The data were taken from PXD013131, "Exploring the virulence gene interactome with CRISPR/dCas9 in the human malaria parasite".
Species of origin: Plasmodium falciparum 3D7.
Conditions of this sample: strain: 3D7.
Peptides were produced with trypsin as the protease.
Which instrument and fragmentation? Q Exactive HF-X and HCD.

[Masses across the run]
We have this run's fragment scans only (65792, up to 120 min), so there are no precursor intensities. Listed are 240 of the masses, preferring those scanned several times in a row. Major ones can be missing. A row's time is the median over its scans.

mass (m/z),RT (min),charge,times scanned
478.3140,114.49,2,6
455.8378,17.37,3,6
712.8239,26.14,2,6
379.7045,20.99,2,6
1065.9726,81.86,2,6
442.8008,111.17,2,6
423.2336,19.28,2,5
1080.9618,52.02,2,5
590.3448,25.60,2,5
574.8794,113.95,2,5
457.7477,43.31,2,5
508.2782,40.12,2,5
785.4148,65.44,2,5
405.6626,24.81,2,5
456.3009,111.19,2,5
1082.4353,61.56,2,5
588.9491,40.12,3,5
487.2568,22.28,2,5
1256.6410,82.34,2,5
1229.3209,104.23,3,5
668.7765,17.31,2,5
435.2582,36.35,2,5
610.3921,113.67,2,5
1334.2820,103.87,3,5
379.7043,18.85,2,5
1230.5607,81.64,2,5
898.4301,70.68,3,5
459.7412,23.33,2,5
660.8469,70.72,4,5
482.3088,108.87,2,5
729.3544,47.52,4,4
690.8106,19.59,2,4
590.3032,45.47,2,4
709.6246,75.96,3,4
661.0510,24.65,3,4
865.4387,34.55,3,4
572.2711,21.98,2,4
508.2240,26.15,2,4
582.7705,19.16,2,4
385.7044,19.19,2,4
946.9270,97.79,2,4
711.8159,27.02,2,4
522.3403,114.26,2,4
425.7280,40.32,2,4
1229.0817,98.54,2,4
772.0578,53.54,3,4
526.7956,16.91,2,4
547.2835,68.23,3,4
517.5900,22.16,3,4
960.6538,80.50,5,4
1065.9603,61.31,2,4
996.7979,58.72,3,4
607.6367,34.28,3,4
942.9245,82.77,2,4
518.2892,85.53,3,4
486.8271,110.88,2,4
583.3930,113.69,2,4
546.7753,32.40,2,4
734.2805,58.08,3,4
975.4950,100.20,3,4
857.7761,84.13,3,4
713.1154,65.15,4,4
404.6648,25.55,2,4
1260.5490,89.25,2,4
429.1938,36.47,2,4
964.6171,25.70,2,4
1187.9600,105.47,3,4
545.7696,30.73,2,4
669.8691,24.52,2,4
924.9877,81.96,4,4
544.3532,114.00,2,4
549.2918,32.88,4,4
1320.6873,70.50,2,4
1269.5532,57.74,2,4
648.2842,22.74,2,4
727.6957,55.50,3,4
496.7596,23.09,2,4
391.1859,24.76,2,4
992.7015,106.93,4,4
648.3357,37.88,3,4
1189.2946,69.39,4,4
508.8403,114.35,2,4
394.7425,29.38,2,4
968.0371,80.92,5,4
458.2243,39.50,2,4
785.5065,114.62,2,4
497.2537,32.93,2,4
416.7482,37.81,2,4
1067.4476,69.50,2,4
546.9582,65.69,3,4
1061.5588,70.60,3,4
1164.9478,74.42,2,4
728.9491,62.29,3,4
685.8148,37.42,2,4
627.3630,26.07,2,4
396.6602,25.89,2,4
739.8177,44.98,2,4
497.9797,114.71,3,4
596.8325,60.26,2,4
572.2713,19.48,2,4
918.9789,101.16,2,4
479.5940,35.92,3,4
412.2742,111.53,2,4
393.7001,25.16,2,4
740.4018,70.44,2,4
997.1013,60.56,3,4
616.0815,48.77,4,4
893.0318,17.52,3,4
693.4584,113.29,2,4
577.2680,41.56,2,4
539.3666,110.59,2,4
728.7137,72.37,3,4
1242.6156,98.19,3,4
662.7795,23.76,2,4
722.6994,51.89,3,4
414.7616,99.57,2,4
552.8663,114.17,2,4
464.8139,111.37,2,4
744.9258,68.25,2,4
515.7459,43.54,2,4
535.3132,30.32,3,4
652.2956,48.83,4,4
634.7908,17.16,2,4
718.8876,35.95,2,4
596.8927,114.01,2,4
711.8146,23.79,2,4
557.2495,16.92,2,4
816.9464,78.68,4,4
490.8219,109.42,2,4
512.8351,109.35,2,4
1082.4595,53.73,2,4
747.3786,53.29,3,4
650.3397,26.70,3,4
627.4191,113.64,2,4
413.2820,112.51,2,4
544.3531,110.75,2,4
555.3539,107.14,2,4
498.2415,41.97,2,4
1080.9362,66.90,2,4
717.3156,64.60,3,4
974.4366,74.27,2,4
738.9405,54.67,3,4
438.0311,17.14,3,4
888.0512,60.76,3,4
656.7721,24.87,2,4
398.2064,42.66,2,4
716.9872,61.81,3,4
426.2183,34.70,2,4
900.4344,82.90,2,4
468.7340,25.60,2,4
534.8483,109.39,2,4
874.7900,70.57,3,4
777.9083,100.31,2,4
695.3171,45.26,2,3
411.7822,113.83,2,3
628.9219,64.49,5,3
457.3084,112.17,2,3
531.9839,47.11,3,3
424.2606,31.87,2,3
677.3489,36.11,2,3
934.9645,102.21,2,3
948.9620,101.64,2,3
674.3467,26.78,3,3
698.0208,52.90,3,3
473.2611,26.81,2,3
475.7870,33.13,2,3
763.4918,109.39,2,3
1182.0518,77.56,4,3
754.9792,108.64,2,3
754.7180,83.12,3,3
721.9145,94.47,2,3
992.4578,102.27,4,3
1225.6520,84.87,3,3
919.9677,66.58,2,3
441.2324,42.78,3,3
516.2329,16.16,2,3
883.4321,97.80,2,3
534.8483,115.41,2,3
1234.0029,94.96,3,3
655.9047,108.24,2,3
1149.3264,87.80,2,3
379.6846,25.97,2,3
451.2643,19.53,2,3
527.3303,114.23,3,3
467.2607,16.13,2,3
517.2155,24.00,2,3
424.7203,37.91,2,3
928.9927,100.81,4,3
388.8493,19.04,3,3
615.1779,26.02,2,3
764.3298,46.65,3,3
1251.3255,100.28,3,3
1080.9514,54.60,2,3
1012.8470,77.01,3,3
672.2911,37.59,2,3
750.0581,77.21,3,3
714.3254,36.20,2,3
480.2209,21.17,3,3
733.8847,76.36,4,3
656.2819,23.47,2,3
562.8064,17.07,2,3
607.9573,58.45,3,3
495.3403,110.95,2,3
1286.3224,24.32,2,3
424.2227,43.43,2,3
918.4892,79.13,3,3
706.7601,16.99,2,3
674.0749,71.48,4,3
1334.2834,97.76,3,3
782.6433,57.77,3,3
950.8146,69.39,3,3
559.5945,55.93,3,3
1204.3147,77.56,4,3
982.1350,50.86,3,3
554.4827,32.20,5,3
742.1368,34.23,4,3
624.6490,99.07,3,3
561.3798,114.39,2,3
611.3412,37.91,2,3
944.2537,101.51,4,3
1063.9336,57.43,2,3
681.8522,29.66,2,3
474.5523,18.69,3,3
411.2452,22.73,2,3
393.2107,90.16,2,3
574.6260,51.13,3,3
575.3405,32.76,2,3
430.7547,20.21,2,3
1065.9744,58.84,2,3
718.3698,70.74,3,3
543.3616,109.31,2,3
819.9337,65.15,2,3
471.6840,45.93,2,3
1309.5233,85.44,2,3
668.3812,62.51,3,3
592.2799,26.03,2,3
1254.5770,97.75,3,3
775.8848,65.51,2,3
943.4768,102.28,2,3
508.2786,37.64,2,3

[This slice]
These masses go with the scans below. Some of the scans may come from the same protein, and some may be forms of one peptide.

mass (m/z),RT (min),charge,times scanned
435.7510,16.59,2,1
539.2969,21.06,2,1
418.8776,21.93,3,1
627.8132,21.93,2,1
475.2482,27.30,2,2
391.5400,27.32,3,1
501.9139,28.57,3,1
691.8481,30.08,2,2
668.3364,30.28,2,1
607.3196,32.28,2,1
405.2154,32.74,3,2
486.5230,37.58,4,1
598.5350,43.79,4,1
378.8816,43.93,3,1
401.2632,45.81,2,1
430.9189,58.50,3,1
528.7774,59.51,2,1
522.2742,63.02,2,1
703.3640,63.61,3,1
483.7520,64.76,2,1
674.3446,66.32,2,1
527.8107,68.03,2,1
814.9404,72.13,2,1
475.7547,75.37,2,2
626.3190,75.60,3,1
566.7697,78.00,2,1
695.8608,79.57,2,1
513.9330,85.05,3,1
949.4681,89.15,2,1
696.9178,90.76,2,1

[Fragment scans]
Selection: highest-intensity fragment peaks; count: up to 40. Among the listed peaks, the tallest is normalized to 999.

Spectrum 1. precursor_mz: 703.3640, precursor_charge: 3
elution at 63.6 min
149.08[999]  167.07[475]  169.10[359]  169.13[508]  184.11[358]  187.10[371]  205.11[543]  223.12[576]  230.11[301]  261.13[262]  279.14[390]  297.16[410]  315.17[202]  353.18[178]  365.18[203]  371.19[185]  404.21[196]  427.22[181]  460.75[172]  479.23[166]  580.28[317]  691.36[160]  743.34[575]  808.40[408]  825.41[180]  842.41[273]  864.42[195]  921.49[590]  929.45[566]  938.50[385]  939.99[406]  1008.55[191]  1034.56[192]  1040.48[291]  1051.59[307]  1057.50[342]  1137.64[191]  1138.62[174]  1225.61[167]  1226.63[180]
Leading candidate: QTPIRNDLIQSVYTNMSK, 99%
From: Large ribosomal subunit protein uL4 (PF3D7_0507100, Q8I431)
Matched peaks:
230.11,b2
297.16,QSV-H2O internal
315.17,QSV internal
365.18,y3
404.21,b7-H2O++
460.75,b8-H2O++
479.23,y4
580.28,y5
743.34,y6
808.40,b7-NH3
825.41,b7
842.41,y7
921.49,b8-NH3
929.45,y8
938.50,b8
939.99,y16++
1034.56,b9-NH3
1040.48,y9-NH3
1051.59,b9
1057.50,y9

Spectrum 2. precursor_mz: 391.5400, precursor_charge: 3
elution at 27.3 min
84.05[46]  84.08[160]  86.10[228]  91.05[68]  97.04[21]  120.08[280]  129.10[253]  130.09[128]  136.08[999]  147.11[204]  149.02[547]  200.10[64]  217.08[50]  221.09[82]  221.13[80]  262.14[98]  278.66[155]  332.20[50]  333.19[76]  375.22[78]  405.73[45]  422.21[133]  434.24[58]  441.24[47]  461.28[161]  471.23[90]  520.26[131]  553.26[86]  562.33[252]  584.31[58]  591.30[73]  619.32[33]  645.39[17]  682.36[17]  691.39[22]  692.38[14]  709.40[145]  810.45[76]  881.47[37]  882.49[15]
Leading candidate: YGAATFTSARK, 99%
From: Alpha-2-macroglobulin (A2M, Q7SIH1, Bos taurus), a common contaminant
Matched peaks:
84.08,imm K-NH3
120.08,imm F
129.10,y1-H2O
130.09,y1-NH3
136.08,imm Y
147.11,y1
200.10,GAA internal
221.09,b2
405.73,y7++
441.24,y8++
461.28,y4
562.33,y5
691.39,y6-H2O
692.38,y6-NH3
709.40,y6
810.45,y7
881.47,y8

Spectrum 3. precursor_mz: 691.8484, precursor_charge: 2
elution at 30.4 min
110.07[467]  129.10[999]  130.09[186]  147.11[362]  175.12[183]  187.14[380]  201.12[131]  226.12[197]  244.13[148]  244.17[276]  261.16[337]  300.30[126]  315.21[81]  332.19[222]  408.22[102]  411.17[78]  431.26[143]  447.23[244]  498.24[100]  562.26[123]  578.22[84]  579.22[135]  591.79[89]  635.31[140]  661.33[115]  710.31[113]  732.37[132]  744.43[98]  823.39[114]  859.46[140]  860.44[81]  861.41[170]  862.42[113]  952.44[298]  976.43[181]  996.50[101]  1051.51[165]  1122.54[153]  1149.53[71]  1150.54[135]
Leading candidate: LSGEHDALEVANK, 99%
From: 60S ribosomal protein L23 (PF3D7_1323400, Q8IE82)
Matched peaks:
110.07,imm H
129.10,y1-H2O
130.09,y1-NH3
147.11,y1
201.12,b2
244.13,y2-NH3
261.16,y2
332.19,y3
411.17,SGEH internal
431.26,y4
591.79,y11++
635.31,y12++
710.31,b7
744.43,y7
823.39,b8
859.46,y8
952.44,b9
996.50,y9
1051.51,b10
1122.54,b11

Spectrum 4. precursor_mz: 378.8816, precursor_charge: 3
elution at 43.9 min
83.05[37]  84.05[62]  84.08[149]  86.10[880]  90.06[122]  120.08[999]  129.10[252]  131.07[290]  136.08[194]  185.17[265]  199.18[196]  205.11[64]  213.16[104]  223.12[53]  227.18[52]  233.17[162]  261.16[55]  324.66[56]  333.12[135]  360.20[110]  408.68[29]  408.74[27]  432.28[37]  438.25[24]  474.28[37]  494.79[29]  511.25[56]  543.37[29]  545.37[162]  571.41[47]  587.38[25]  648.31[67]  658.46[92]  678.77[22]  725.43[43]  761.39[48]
Leading candidate: FLLLHSYNK, 98%
From: Erythrocyte membrane-associated antigen (PF3D7_0703500, Q8IC35)
Matched peaks:
84.08,imm K-NH3
86.10,imm L/I
120.08,imm F
129.10,y1-H2O
136.08,imm Y
199.18,LL-CO internal
227.18,LL internal
233.17,a2
261.16,b2
324.66,y5++
511.25,y4
648.31,y5
761.39,y6

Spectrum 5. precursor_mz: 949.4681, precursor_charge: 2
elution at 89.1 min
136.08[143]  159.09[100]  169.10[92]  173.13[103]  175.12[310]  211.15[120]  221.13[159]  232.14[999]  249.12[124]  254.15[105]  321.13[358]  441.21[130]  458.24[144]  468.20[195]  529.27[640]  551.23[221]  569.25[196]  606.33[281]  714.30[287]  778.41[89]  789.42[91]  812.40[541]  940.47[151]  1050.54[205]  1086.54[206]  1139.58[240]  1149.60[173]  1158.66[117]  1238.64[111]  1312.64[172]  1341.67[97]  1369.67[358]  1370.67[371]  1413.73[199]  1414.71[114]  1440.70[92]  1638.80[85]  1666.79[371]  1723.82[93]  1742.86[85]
Leading candidate: [Acetyl]-MFFTYVVRPGEAPEGR, 99%
From: Glideosome associated protein with multiple membrane spans 1 (PF3D7_1323700, Q8IE80)
Matched peaks:
136.08,imm Y
169.10,AP internal
175.12,y1
221.13,FT-CO internal
232.14,y2
249.12,FT internal
321.13,b2
441.21,y4-NH3
458.24,y4
468.20,b3
529.27,y5
551.23,b4-H2O
569.25,b4
714.30,b5-H2O
789.42,y14++
812.40,y8
940.47,p-H2O++
1050.54,y10-NH3
1086.54,b8
1149.60,y11-NH3
1341.67,a11
1369.67,b11
1370.67,b11 isotope
1413.73,y13-NH3
1440.70,b12
1638.80,a14
1666.79,b14
1723.82,b15

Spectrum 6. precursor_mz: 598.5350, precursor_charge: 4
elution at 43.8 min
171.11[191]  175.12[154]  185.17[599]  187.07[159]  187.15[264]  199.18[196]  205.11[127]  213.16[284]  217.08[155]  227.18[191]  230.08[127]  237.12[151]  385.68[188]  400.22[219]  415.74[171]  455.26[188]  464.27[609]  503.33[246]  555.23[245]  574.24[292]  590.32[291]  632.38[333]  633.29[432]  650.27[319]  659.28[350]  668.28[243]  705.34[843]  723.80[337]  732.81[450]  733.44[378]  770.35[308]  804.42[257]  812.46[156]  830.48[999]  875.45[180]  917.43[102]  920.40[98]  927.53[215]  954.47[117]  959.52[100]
Leading candidate: N[Deamidated]RDFVHFDDTSEPPTETVRK, 85%
From: Alpha-2-macroglobulin (A2M, Q7SIH1, Bos taurus), a common contaminant
Matched peaks:
217.08,DT internal
385.68,b6++
415.74,y7++
455.26,y8-H2O++
464.27,y8++
503.33,y4
574.24,b9++
632.38,y5
633.29,b5
659.28,b11-H2O++
668.28,b11++
723.80,b12-H2O++
732.81,b12++
770.35,b6
812.46,y7-H2O
830.48,y7
917.43,b7
927.53,y8

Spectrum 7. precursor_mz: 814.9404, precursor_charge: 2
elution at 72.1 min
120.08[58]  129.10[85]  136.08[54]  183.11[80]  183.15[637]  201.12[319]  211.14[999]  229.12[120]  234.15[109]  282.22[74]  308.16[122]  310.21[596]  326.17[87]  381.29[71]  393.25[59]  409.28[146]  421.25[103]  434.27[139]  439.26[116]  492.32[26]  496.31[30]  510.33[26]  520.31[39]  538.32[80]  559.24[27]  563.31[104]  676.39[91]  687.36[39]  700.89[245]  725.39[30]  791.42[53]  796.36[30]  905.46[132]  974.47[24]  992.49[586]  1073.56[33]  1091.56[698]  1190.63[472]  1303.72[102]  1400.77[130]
Leading candidate: EVPLVVSNDIESLSK, 99%
From: Large ribosomal subunit protein uL4 (PF3D7_0507100, Q8I431)
Matched peaks:
129.10,y1-H2O
183.15,PL-CO internal
201.12,a2
211.14,PL internal
229.12,b2
234.15,y2
308.16,b3-H2O
310.21,VPL internal
326.17,b3
409.28,VPLV internal
421.25,b4-H2O
434.27,y4
439.26,b4
496.31,PLVVS internal
510.33,a5
520.31,b5-H2O
538.32,b5
563.31,y5
676.39,y6
700.89,y13++
791.42,y7
905.46,y8
992.49,y9
1073.56,y10-H2O
1091.56,y10
1190.63,y11
1303.72,y12
1400.77,y13

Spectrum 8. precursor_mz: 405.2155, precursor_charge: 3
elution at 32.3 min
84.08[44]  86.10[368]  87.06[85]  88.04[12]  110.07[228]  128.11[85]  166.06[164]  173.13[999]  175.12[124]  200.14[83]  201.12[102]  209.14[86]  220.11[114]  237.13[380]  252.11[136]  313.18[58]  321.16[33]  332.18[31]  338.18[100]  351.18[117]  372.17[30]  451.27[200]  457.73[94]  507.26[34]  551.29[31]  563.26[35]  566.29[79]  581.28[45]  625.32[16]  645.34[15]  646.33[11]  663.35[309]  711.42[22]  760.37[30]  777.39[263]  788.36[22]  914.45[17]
Leading candidate: SIVHNPDIYR, 99%
From: Large ribosomal subunit protein uL4 (PF3D7_0507100, Q8I431)
Matched peaks:
86.10,imm L/I
87.06,imm N
88.04,imm D
110.07,imm H
173.13,a2
175.12,y1
201.12,b2
209.14,VH-CO internal
237.13,VH internal
252.11,HN internal
321.16,y2-NH3
332.18,y5++
338.18,y2
351.18,VHN internal
451.27,y3
457.73,y7++
507.26,y8++
551.29,b5
566.29,y4
645.34,y5-H2O
646.33,y5-NH3
663.35,y5
760.37,y6-NH3
777.39,y6
914.45,y7

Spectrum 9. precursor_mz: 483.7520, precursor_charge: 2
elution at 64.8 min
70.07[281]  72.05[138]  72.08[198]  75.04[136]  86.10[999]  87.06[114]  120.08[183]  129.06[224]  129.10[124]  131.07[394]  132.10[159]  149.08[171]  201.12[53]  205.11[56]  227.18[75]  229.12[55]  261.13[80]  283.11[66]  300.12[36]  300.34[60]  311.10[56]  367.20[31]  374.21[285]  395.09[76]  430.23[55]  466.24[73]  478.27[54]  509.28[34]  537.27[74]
Leading candidate: ILM[Oxidation]YPSNI, 98%
From: 60S ribosomal protein L35ae, putative (PF3D7_1142600, Q8IHT9)
Matched peaks:
70.07,imm P
86.10,imm L/I
87.06,imm N
132.10,y1
227.18,b2
229.12,y2-NH3
261.13,LM[Oxidation] internal
283.11,M[Oxidation]Y-CO internal
311.10,M[Oxidation]Y internal
374.21,b3
430.23,y4
509.28,a4
537.27,b4

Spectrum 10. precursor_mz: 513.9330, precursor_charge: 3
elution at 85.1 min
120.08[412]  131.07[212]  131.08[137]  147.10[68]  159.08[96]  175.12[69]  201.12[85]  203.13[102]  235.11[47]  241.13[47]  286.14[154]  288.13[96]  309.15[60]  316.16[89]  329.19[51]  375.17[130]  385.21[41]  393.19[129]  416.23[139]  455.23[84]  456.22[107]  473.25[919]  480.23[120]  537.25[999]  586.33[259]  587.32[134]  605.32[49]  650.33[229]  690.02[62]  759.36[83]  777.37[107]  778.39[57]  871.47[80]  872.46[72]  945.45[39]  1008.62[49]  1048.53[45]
Leading candidate: ASFSVLGDILGSAM[Oxidation]R, 99%
From: Alpha-2-macroglobulin (A2M, Q7SIH1, Bos taurus), a common contaminant
Matched peaks:
120.08,imm F
131.08,a2
159.08,b2
175.12,y1
235.11,SF internal
286.14,LGD internal
288.13,b3-H2O
329.19,y3-CH4SO
375.17,b4-H2O
385.21,VLGD internal
393.19,y3
416.23,y4-CH4SO
473.25,y5-CH4SO
480.23,y4
537.25,y5
586.33,y6-CH4SO
587.32,b6-H2O
605.32,b6
650.33,y6
759.36,b8-H2O
777.37,b8
871.47,y9-CH4SO
872.46,b9-H2O
1048.53,y10

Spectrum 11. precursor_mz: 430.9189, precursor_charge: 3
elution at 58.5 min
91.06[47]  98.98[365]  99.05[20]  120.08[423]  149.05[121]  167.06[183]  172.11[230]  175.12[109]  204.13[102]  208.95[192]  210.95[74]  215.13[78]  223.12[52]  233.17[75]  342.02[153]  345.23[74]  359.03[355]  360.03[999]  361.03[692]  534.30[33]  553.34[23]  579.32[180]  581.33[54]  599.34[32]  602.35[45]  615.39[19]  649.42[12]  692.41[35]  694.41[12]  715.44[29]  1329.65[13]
Leading candidate: EKDLILFSAVR, 90%
From: Erythrocyte membrane-associated antigen (PF3D7_0703500, Q8IC35)
Matched peaks:
120.08,imm F
175.12,y1
345.23,y3
579.32,y5
581.33,b5-H2O
599.34,b5
692.41,y6
694.41,b6-H2O

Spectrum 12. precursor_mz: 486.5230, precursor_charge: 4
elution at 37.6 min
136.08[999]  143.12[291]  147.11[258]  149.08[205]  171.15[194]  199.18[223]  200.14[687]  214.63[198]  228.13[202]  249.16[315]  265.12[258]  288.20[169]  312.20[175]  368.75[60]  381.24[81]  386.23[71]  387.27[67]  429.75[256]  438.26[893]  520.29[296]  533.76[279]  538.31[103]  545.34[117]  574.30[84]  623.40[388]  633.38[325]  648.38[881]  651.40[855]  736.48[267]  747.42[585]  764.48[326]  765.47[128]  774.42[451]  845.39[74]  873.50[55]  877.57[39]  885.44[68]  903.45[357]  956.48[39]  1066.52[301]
Leading candidate: IRNGPLIIYENDNGVKK, 99%
From: Large ribosomal subunit protein uL4 (PF3D7_0507100, Q8I431)
Matched peaks:
136.08,imm Y
147.11,y1
533.76,y9++
538.31,b5
545.34,y5
623.40,a6
633.38,b6-H2O
651.40,b6
736.48,a7
764.48,b7
774.42,y7
877.57,b8
885.44,y8-H2O
903.45,y8
1066.52,y9

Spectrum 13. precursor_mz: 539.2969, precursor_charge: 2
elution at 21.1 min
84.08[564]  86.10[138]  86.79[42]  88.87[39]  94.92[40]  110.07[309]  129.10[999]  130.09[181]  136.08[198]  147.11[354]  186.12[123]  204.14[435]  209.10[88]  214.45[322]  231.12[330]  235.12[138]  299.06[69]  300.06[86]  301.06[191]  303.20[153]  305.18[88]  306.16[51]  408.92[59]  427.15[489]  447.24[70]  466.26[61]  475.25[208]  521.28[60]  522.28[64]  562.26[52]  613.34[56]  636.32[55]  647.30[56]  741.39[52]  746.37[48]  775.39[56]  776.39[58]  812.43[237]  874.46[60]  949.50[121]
Leading candidate: KHAQFYVGK, 99%
From: 60S ribosomal protein L35ae, putative (PF3D7_1142600, Q8IHT9)
Matched peaks:
84.08,imm K-NH3
110.07,imm H
129.10,y1-H2O
130.09,y1-NH3
136.08,imm Y
147.11,y1
186.12,y2-H2O
204.14,y2
303.20,y3
447.24,b4-H2O
466.26,y4
475.25,y8++
613.34,y5
741.39,y6
775.39,b6
812.43,y7
874.46,b7
949.50,y8

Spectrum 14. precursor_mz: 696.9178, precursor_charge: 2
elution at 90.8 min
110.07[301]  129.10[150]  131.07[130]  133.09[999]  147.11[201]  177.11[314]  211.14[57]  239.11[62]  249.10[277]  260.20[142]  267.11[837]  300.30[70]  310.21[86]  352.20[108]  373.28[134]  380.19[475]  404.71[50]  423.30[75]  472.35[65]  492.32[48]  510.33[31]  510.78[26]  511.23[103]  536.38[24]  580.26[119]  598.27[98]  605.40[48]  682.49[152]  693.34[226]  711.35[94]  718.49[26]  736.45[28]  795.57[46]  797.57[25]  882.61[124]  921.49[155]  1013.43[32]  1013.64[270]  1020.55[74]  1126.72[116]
Leading candidate: [Acetyl]-SHLMSLPIVLLK, 99%
From: T-complex protein 1 subunit eta (MAL3P3.6, O77323)
Matched peaks:
110.07,imm H
129.10,y1-H2O
147.11,y1
211.14,LP internal
239.11,a2
249.10,b2-H2O
260.20,y2
267.11,b2
310.21,PIV internal
352.20,a3
373.28,y3
380.19,b3
404.71,b7++
423.30,LPIV internal
472.35,y4
510.78,b9++
511.23,b4
536.38,PIVLL internal
580.26,b5-H2O
598.27,b5
682.49,y6
693.34,b6-H2O
711.35,b6
795.57,y7
882.61,y8
921.49,b8
1013.64,y9
1020.55,b9
1126.72,y10

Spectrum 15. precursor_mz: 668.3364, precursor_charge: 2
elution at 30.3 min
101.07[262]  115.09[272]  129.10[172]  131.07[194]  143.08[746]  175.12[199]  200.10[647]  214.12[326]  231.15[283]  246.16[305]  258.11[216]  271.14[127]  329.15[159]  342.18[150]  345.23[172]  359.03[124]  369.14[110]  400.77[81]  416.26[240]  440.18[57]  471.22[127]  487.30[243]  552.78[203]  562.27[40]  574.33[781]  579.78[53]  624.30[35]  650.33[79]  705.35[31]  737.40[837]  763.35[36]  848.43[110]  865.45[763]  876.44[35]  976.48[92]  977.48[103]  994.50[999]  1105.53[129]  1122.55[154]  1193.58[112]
Leading candidate: AAAQEQYSAAVAR, 99%
From: Inter-alpha-trypsin inhibitor heavy chain H4 (ITIH4, Q3T052, Bos taurus), a common contaminant
Matched peaks:
101.07,imm Q
115.09,a2
143.08,b2
175.12,y1
200.10,AQ internal
214.12,b3
246.16,y2
258.11,QE internal
271.14,AAQ internal
329.15,AQE internal
342.18,b4
345.23,y3
416.26,y4
471.22,b5
487.30,y5
552.78,y10-H2O++
574.33,y6
624.30,y12-NH3++
737.40,y7
848.43,y8-NH3
865.45,y8
976.48,y9-H2O
977.48,y9-NH3
994.50,y9
1105.53,y10-NH3
1122.55,y10
1193.58,y11

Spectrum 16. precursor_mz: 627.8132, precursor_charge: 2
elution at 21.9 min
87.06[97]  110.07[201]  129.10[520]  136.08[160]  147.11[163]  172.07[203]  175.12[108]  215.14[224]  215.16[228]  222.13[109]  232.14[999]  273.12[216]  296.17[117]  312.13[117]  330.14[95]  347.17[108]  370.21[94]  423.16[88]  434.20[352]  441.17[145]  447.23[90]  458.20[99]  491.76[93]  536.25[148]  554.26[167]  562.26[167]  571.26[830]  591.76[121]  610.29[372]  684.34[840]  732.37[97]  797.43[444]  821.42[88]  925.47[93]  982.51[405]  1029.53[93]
Leading candidate: NGTGQIIHSDGR, 99%
From: MORN repeat protein, putative (PF3D7_1461400, Q8IKL8)
Matched peaks:
87.06,a1
110.07,imm H
172.07,b2
175.12,y1
232.14,y2
273.12,b3
312.13,b4-H2O
330.14,b4
347.17,y3
434.20,y4
441.17,b5-NH3
458.20,b5
491.76,y9++
554.26,b6-NH3
571.26,y5
684.34,y6
797.43,y7
821.42,b8
982.51,y9

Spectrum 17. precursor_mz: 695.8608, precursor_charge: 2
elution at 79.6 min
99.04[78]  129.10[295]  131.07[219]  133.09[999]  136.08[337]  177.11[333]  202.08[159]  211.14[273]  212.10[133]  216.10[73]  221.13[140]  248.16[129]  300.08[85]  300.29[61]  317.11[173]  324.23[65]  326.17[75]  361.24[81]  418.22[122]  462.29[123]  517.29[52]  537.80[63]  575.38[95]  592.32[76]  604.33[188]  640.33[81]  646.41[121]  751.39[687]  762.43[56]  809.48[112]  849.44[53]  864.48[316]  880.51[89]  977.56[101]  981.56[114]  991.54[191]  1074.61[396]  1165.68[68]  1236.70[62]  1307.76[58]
Leading candidate: SNDPLIFSVGWR, 99%
From: Small ribosomal subunit assembling AARP2 protein (PF3D7_0106700, Q8I275)
Matched peaks:
202.08,b2
300.08,b3-NH3
317.11,b3
324.23,PLI internal
326.17,DPL internal
418.22,y3
517.29,y4
537.80,y9++
604.33,y5
640.33,b6
751.39,y6
864.48,y7
977.56,y8
1074.61,y9

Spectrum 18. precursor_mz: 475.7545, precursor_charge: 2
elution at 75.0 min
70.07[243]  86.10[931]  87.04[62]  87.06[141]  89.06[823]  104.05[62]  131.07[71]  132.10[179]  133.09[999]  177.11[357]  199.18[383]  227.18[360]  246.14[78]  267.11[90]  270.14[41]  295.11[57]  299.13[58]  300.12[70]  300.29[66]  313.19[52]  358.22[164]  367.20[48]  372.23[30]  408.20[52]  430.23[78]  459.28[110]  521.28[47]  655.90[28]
Compared with scan 9, this peptide measures about 16.00 Da lighter. The peaks in common include that scan's b2, y1 and y4. Moved by the same mass: scan 9's b3 to 358.22, b4 to 521.28.
Leading candidate: ILMYPSNI, 99%
From: 60S ribosomal protein L35ae, putative (PF3D7_1142600, Q8IHT9)
Matched peaks:
70.07,imm P
86.10,imm L/I
87.06,imm N
104.05,imm M
132.10,y1
199.18,a2
227.18,b2
246.14,y2
267.11,MY-CO internal
295.11,MY internal
299.13,PSN internal
358.22,b3
408.20,LMY internal
430.23,y4
521.28,b4

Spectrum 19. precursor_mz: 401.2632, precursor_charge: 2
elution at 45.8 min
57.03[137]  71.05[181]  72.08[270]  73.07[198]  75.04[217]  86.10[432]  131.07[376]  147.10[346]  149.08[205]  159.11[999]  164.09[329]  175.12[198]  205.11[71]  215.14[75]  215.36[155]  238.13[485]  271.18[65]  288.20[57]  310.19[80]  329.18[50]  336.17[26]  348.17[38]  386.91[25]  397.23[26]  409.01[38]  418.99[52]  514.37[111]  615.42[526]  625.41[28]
Leading candidate: SVTIILR, 95%
From: T-complex protein 1 subunit eta (MAL3P3.6, O77323)
Matched peaks:
72.08,imm V
86.10,imm L/I
159.11,a2
175.12,y1
215.14,TI internal
271.18,y2-NH3
288.20,y2
514.37,y4
615.42,y5

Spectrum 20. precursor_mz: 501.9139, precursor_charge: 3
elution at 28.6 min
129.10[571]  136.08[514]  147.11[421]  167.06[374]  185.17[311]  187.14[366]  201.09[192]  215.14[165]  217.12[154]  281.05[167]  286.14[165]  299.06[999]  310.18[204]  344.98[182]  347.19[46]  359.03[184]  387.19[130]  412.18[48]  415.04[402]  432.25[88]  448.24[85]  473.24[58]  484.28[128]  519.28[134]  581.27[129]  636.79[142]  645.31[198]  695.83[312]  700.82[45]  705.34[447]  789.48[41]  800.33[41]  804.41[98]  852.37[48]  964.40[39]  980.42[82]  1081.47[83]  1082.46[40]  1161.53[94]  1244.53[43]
Leading candidate: LTQSAMRNEYYK, 99%
From: Glideosome associated protein with multiple membrane spans 1 (PF3D7_1323700, Q8IE80)
Matched peaks:
129.10,y1-H2O
136.08,imm Y
147.11,y1
187.14,a2
215.14,b2
310.18,y2
473.24,y3
581.27,y9++
636.79,y10-NH3++
645.31,y10++
695.83,y11++
1161.53,y9

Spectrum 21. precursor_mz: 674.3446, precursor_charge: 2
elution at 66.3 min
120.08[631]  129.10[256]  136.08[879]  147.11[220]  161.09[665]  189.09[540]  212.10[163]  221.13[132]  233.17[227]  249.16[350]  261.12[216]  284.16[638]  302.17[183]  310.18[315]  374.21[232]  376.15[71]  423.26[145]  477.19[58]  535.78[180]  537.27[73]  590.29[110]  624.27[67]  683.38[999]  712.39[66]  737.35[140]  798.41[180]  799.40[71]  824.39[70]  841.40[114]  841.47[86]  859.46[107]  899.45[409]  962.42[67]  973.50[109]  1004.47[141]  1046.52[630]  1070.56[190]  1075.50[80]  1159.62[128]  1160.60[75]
Leading candidate: TSIFTDPYIYK, 99%
From: MORN repeat protein, putative (PF3D7_1461400, Q8IKL8)
Matched peaks:
120.08,imm F
129.10,y1-H2O
136.08,imm Y
147.11,y1
161.09,a2
189.09,b2
261.12,PY internal
284.16,b3-H2O
302.17,b3
310.18,y2
374.21,PYI internal
376.15,DPY internal
423.26,y3
537.27,PYIY internal
683.38,y5
798.41,y6
899.45,y7
1046.52,y8

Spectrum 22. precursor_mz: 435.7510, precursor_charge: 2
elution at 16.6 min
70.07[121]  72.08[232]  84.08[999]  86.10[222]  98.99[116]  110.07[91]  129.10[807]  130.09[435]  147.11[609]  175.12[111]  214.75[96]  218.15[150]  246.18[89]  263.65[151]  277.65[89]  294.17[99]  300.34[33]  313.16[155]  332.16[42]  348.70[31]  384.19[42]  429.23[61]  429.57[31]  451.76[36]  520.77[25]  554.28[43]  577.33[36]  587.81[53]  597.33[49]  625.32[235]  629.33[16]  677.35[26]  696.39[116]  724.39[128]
Leading candidate: RHPYAVK, 95%
From: Large ribosomal subunit protein uL4 (PF3D7_0507100, Q8I431)
Matched peaks:
70.07,imm P
72.08,imm V
84.08,imm K-NH3
110.07,imm H
129.10,y1-H2O
130.09,y1-NH3
147.11,y1
246.18,y2
277.65,b4++
294.17,b2
313.16,b5++
554.28,b4
577.33,y5
597.33,a5
625.32,b5
696.39,a6
724.39,b6

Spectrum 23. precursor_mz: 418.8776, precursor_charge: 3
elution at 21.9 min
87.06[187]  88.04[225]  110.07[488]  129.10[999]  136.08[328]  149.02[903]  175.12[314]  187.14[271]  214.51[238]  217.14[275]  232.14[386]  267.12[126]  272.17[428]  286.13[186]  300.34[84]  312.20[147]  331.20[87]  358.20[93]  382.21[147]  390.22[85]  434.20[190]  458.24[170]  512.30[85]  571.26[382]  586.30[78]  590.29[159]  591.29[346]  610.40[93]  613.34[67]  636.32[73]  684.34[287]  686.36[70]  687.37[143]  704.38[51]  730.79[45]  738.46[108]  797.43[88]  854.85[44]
The same neutral mass as scan 16, in a different charge state and at about the same time. Shared peaks include that scan's y1, y2, y4, y5, y6 and y7.
Leading candidate: NGTGQIIHSDGR, 99%
From: MORN repeat protein, putative (PF3D7_1461400, Q8IKL8)
Matched peaks:
87.06,a1
88.04,imm D
110.07,imm H
175.12,y1
232.14,y2
286.13,y5++
434.20,y4
571.26,y5
684.34,y6
797.43,y7

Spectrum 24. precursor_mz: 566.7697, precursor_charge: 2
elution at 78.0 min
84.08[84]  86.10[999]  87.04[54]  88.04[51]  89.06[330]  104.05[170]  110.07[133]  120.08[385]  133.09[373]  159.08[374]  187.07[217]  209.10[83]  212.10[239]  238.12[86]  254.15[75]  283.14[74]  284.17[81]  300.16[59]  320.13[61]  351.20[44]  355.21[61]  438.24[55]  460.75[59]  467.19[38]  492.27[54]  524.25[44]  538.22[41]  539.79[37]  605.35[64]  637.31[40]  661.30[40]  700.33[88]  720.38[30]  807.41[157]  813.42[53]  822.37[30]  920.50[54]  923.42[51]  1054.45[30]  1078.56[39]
Leading candidate: DGFIFDGSFK, 90%
From: MORN repeat protein, putative (PF3D7_1461400, Q8IKL8)
Matched peaks:
84.08,imm K-NH3
86.10,imm L/I
88.04,a1
120.08,imm F
320.13,b3
438.24,y4
700.33,y6
813.42,y7

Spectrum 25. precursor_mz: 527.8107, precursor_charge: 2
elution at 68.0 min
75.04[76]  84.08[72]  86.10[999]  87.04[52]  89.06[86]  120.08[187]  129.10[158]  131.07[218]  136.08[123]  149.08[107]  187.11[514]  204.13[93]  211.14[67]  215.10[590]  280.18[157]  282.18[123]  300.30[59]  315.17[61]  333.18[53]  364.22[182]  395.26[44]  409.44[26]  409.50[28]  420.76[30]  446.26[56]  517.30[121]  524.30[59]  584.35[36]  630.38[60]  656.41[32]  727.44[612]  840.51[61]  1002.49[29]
Leading candidate: DVIPLALEGK, 99%
From: ATP-dependent RNA helicase DRS1, putative (PF3D7_1251500, A0A144A382)
Matched peaks:
84.08,imm K-NH3
86.10,imm L/I
129.10,y1-H2O
187.11,a2
204.13,y2
211.14,IP internal
215.10,b2
282.18,PLA internal
315.17,y3-H2O
333.18,y3
364.22,y7++
395.26,IPLA internal
420.76,y8++
446.26,y4
517.30,y5
630.38,y6
727.44,y7
840.51,y8

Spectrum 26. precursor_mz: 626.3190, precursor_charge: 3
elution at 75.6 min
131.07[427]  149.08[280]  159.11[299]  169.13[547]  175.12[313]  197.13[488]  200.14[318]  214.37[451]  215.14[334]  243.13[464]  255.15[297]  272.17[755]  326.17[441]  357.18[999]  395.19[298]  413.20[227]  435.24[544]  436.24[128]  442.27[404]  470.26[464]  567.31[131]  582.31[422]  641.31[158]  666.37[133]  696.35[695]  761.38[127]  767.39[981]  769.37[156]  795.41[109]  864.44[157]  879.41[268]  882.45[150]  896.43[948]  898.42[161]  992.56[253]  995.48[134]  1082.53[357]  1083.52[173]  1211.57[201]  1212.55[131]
Leading candidate: LENIPVESVEANFYPR, 99%
From: Protein transport protein Sec24A (PF3D7_1361100, C0H5J6)
Matched peaks:
169.13,PV-CO internal
175.12,y1
197.13,PV internal
215.14,a2
243.13,b2
255.15,y2-NH3
272.17,y2
326.17,PVE internal
357.18,b3
413.20,PVES internal
435.24,y3
442.27,a4
470.26,b4
567.31,b5
582.31,y4
641.31,PVESVE internal
666.37,b6
696.35,y5
767.39,y6
795.41,b7
864.44,b8-H2O
879.41,y7-NH3
882.45,b8
896.43,y7
995.48,y8
1082.53,y9
1211.57,y10

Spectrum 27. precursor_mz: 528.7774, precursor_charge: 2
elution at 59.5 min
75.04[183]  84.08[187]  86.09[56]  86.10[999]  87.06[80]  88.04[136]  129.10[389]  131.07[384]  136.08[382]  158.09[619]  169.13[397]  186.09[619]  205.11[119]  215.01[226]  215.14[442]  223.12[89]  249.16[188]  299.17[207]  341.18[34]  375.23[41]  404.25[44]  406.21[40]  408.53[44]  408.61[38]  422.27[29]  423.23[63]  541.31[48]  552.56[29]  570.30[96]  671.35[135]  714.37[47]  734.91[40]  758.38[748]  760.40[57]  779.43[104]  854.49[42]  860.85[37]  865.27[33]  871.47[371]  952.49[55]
Leading candidate: NAISTFFTR, 99%
From: 26S proteasome regulatory subunit RPN2, putative (PF3D7_1466300, Q8IKH3)
Matched peaks:
86.10,imm L/I
87.06,a1
158.09,a2
186.09,b2
299.17,b3
406.21,y3-NH3
423.23,y3
570.30,y4
671.35,y5
758.38,y6
871.47,y7

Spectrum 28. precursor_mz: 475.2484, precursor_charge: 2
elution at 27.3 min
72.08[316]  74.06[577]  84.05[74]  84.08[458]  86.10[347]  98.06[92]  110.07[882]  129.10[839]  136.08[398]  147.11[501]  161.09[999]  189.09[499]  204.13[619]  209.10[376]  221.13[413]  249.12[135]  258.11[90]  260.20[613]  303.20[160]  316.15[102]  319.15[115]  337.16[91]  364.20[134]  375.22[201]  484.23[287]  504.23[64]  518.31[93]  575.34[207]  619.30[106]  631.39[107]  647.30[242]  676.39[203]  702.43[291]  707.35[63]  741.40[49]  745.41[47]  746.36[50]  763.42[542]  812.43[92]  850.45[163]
Compared with scan 13, the neutral mass is about 128.10 Da lighter. The peaks in common include that scan's y1, y2, y3, y6 and y7. Shifted by that mass: scan 13's b6 to 647.30 (b5 here), b7 to 746.36 (b6 here).
Leading candidate: HAQFYVGK, 99%
From: 60S ribosomal protein L35ae, putative (PF3D7_1142600, Q8IHT9)
Matched peaks:
72.08,imm V
84.05,imm Q-NH3
84.08,imm K-NH3
110.07,imm H
129.10,y1-H2O
136.08,imm Y
147.11,y1
204.13,y2
209.10,b2
303.20,y3
319.15,b3-H2O
337.16,b3
484.23,b4
619.30,a5
647.30,b5
741.40,y6
746.36,b6
812.43,y7

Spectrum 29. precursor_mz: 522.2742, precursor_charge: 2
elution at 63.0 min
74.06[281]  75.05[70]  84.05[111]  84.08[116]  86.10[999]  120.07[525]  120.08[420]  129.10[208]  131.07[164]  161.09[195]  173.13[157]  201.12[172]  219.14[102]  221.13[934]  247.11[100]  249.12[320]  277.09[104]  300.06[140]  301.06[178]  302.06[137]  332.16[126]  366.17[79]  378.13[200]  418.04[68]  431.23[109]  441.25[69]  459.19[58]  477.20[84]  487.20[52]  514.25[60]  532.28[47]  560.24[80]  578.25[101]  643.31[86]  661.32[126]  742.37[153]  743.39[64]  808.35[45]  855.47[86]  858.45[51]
Leading candidate: TSIDSVFFK, 90%
From: Sox C-terminal domain-containing protein (PF3D7_1138000, Q8IHY4)
Matched peaks:
74.06,a1
84.08,imm K-NH3
86.10,imm L/I
120.08,imm F
129.10,y1-H2O
161.09,a2
441.25,y3
742.37,y6
855.47,y7

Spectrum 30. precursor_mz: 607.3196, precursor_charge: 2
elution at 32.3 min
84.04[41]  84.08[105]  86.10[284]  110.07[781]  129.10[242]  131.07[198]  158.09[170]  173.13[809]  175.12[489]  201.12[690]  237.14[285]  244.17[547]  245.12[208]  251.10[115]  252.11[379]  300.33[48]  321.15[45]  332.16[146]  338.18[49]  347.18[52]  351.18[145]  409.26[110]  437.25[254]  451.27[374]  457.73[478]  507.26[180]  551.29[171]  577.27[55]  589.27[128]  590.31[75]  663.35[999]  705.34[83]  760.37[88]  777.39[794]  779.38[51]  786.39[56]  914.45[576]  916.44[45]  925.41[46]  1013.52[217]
Same neutral mass as scan 8, at another charge and at about the same time. The peaks in common include scan 8's y1, y2, y3, y5, y6, y7, y7++ and y8++.
Leading candidate: SIVHNPDIYR, 99%
From: Large ribosomal subunit protein uL4 (PF3D7_0507100, Q8I431)
Matched peaks:
86.10,imm L/I
110.07,imm H
158.09,y1-NH3
173.13,a2
175.12,y1
201.12,b2
237.14,VH internal
252.11,HN internal
321.15,y2-NH3
338.18,y2
351.18,VHN internal
409.26,a4
437.25,b4
451.27,y3
457.73,y7++
507.26,y8++
551.29,b5
663.35,y5
760.37,y6-NH3
777.39,y6
914.45,y7
1013.52,y8

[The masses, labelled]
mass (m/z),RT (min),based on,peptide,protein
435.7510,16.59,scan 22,RHPYAVK,Large ribosomal subunit protein uL4 (Q8I431)
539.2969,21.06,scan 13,KHAQFYVGK,"60S ribosomal protein L35ae, putative (Q8IHT9)"
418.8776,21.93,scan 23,NGTGQIIHSDGR,"MORN repeat protein, putative (Q8IKL8)"
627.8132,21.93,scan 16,NGTGQIIHSDGR,"MORN repeat protein, putative (Q8IKL8)"
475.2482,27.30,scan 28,HAQFYVGK,"60S ribosomal protein L35ae, putative (Q8IHT9)"
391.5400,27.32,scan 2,YGAATFTSARK,"A2M of Bos taurus, a contaminant"
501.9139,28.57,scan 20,LTQSAMRNEYYK,Glideosome associated protein with multiple membrane spans 1 (Q8IE80)
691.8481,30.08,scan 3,LSGEHDALEVANK,60S ribosomal protein L23 (Q8IE82)
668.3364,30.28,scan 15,AAAQEQYSAAVAR,"ITIH4 of Bos taurus, a contaminant"
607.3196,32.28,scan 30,SIVHNPDIYR,Large ribosomal subunit protein uL4 (Q8I431)
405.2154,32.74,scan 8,SIVHNPDIYR,Large ribosomal subunit protein uL4 (Q8I431)
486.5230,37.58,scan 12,IRNGPLIIYENDNGVKK,Large ribosomal subunit protein uL4 (Q8I431)
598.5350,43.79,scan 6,N[Deamidated]RDFVHFDDTSEPPTETVRK,"A2M of Bos taurus, a contaminant"
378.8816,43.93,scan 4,FLLLHSYNK,Erythrocyte membrane-associated antigen (Q8IC35)
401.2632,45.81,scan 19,SVTIILR,MAL3P3.6
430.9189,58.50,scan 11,EKDLILFSAVR,Erythrocyte membrane-associated antigen (Q8IC35)
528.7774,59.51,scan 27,NAISTFFTR,"26S proteasome regulatory subunit RPN2, putative (Q8IKH3)"
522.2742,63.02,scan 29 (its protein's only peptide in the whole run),TSIDSVFFK,Sox C-terminal domain-containing protein (Q8IHY4) (rests on one peptide)
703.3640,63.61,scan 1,QTPIRNDLIQSVYTNMSK,Large ribosomal subunit protein uL4 (Q8I431)
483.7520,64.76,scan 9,ILM[Oxidation]YPSNI,"60S ribosomal protein L35ae, putative (Q8IHT9)"
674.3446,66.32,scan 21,TSIFTDPYIYK,"MORN repeat protein, putative (Q8IKL8)"
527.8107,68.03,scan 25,DVIPLALEGK,"ATP-dependent RNA helicase DRS1, putative (A0A144A382)"
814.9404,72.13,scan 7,EVPLVVSNDIESLSK,Large ribosomal subunit protein uL4 (Q8I431)
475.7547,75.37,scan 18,ILMYPSNI,"60S ribosomal protein L35ae, putative (Q8IHT9)"
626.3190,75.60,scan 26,LENIPVESVEANFYPR,Protein transport protein Sec24A (C0H5J6)
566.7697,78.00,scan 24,DGFIFDGSFK,"MORN repeat protein, putative (Q8IKL8)"
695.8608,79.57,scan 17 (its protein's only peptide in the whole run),SNDPLIFSVGWR,Small ribosomal subunit assembling AARP2 protein (Q8I275) (rests on one peptide)
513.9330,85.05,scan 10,ASFSVLGDILGSAM[Oxidation]R,"A2M of Bos taurus, a contaminant"
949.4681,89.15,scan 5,[Acetyl]-MFFTYVVRPGEAPEGR,Glideosome associated protein with multiple membrane spans 1 (Q8IE80)
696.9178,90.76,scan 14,[Acetyl]-SHLMSLPIVLLK,MAL3P3.6

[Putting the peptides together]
- Scans 1, 7, 8, 12, 22 and 30: 5 peptides of Large ribosomal subunit protein uL4 (PF3D7_0507100, Q8I431). These scans cover residues 29-46, 49-55, 149-163, 203-219 and 282-291 of its 411 residues.
- Scans 2, 6 and 10: 3 peptides of Alpha-2-macroglobulin (A2M, Q7SIH1, Bos taurus), a common contaminant. These scans cover residues 716-735, 983-997 and 1301-1311 of its 1510 residues.
- Scans 4 and 11: 2 peptides of Erythrocyte membrane-associated antigen (PF3D7_0703500, Q8IC35). These scans cover residues 1697-1705 and 2143-2153 of its 2299 residues.
- Scans 5 and 20: 2 peptides of Glideosome associated protein with multiple membrane spans 1 (PF3D7_1323700, Q8IE80). These scans cover residues 1-16 and 258-269 of its 303 residues.
- Scans 9, 13, 18 and 28: 3 peptides of 60S ribosomal protein L35ae, putative (PF3D7_1142600, Q8IHT9). These scans cover residues 72-80 and 133-140 of its 140 residues.
- Scans 14 and 19: 2 peptides of T-complex protein 1 subunit eta (MAL3P3.6, O77323). These scans cover residues 2-13 and 371-377 of its 539 residues.
- Scans 16, 21, 23 and 24: 3 peptides of MORN repeat protein, putative (PF3D7_1461400, Q8IKL8). These scans cover residues 115-124, 224-235 and 293-303 of its 322 residues.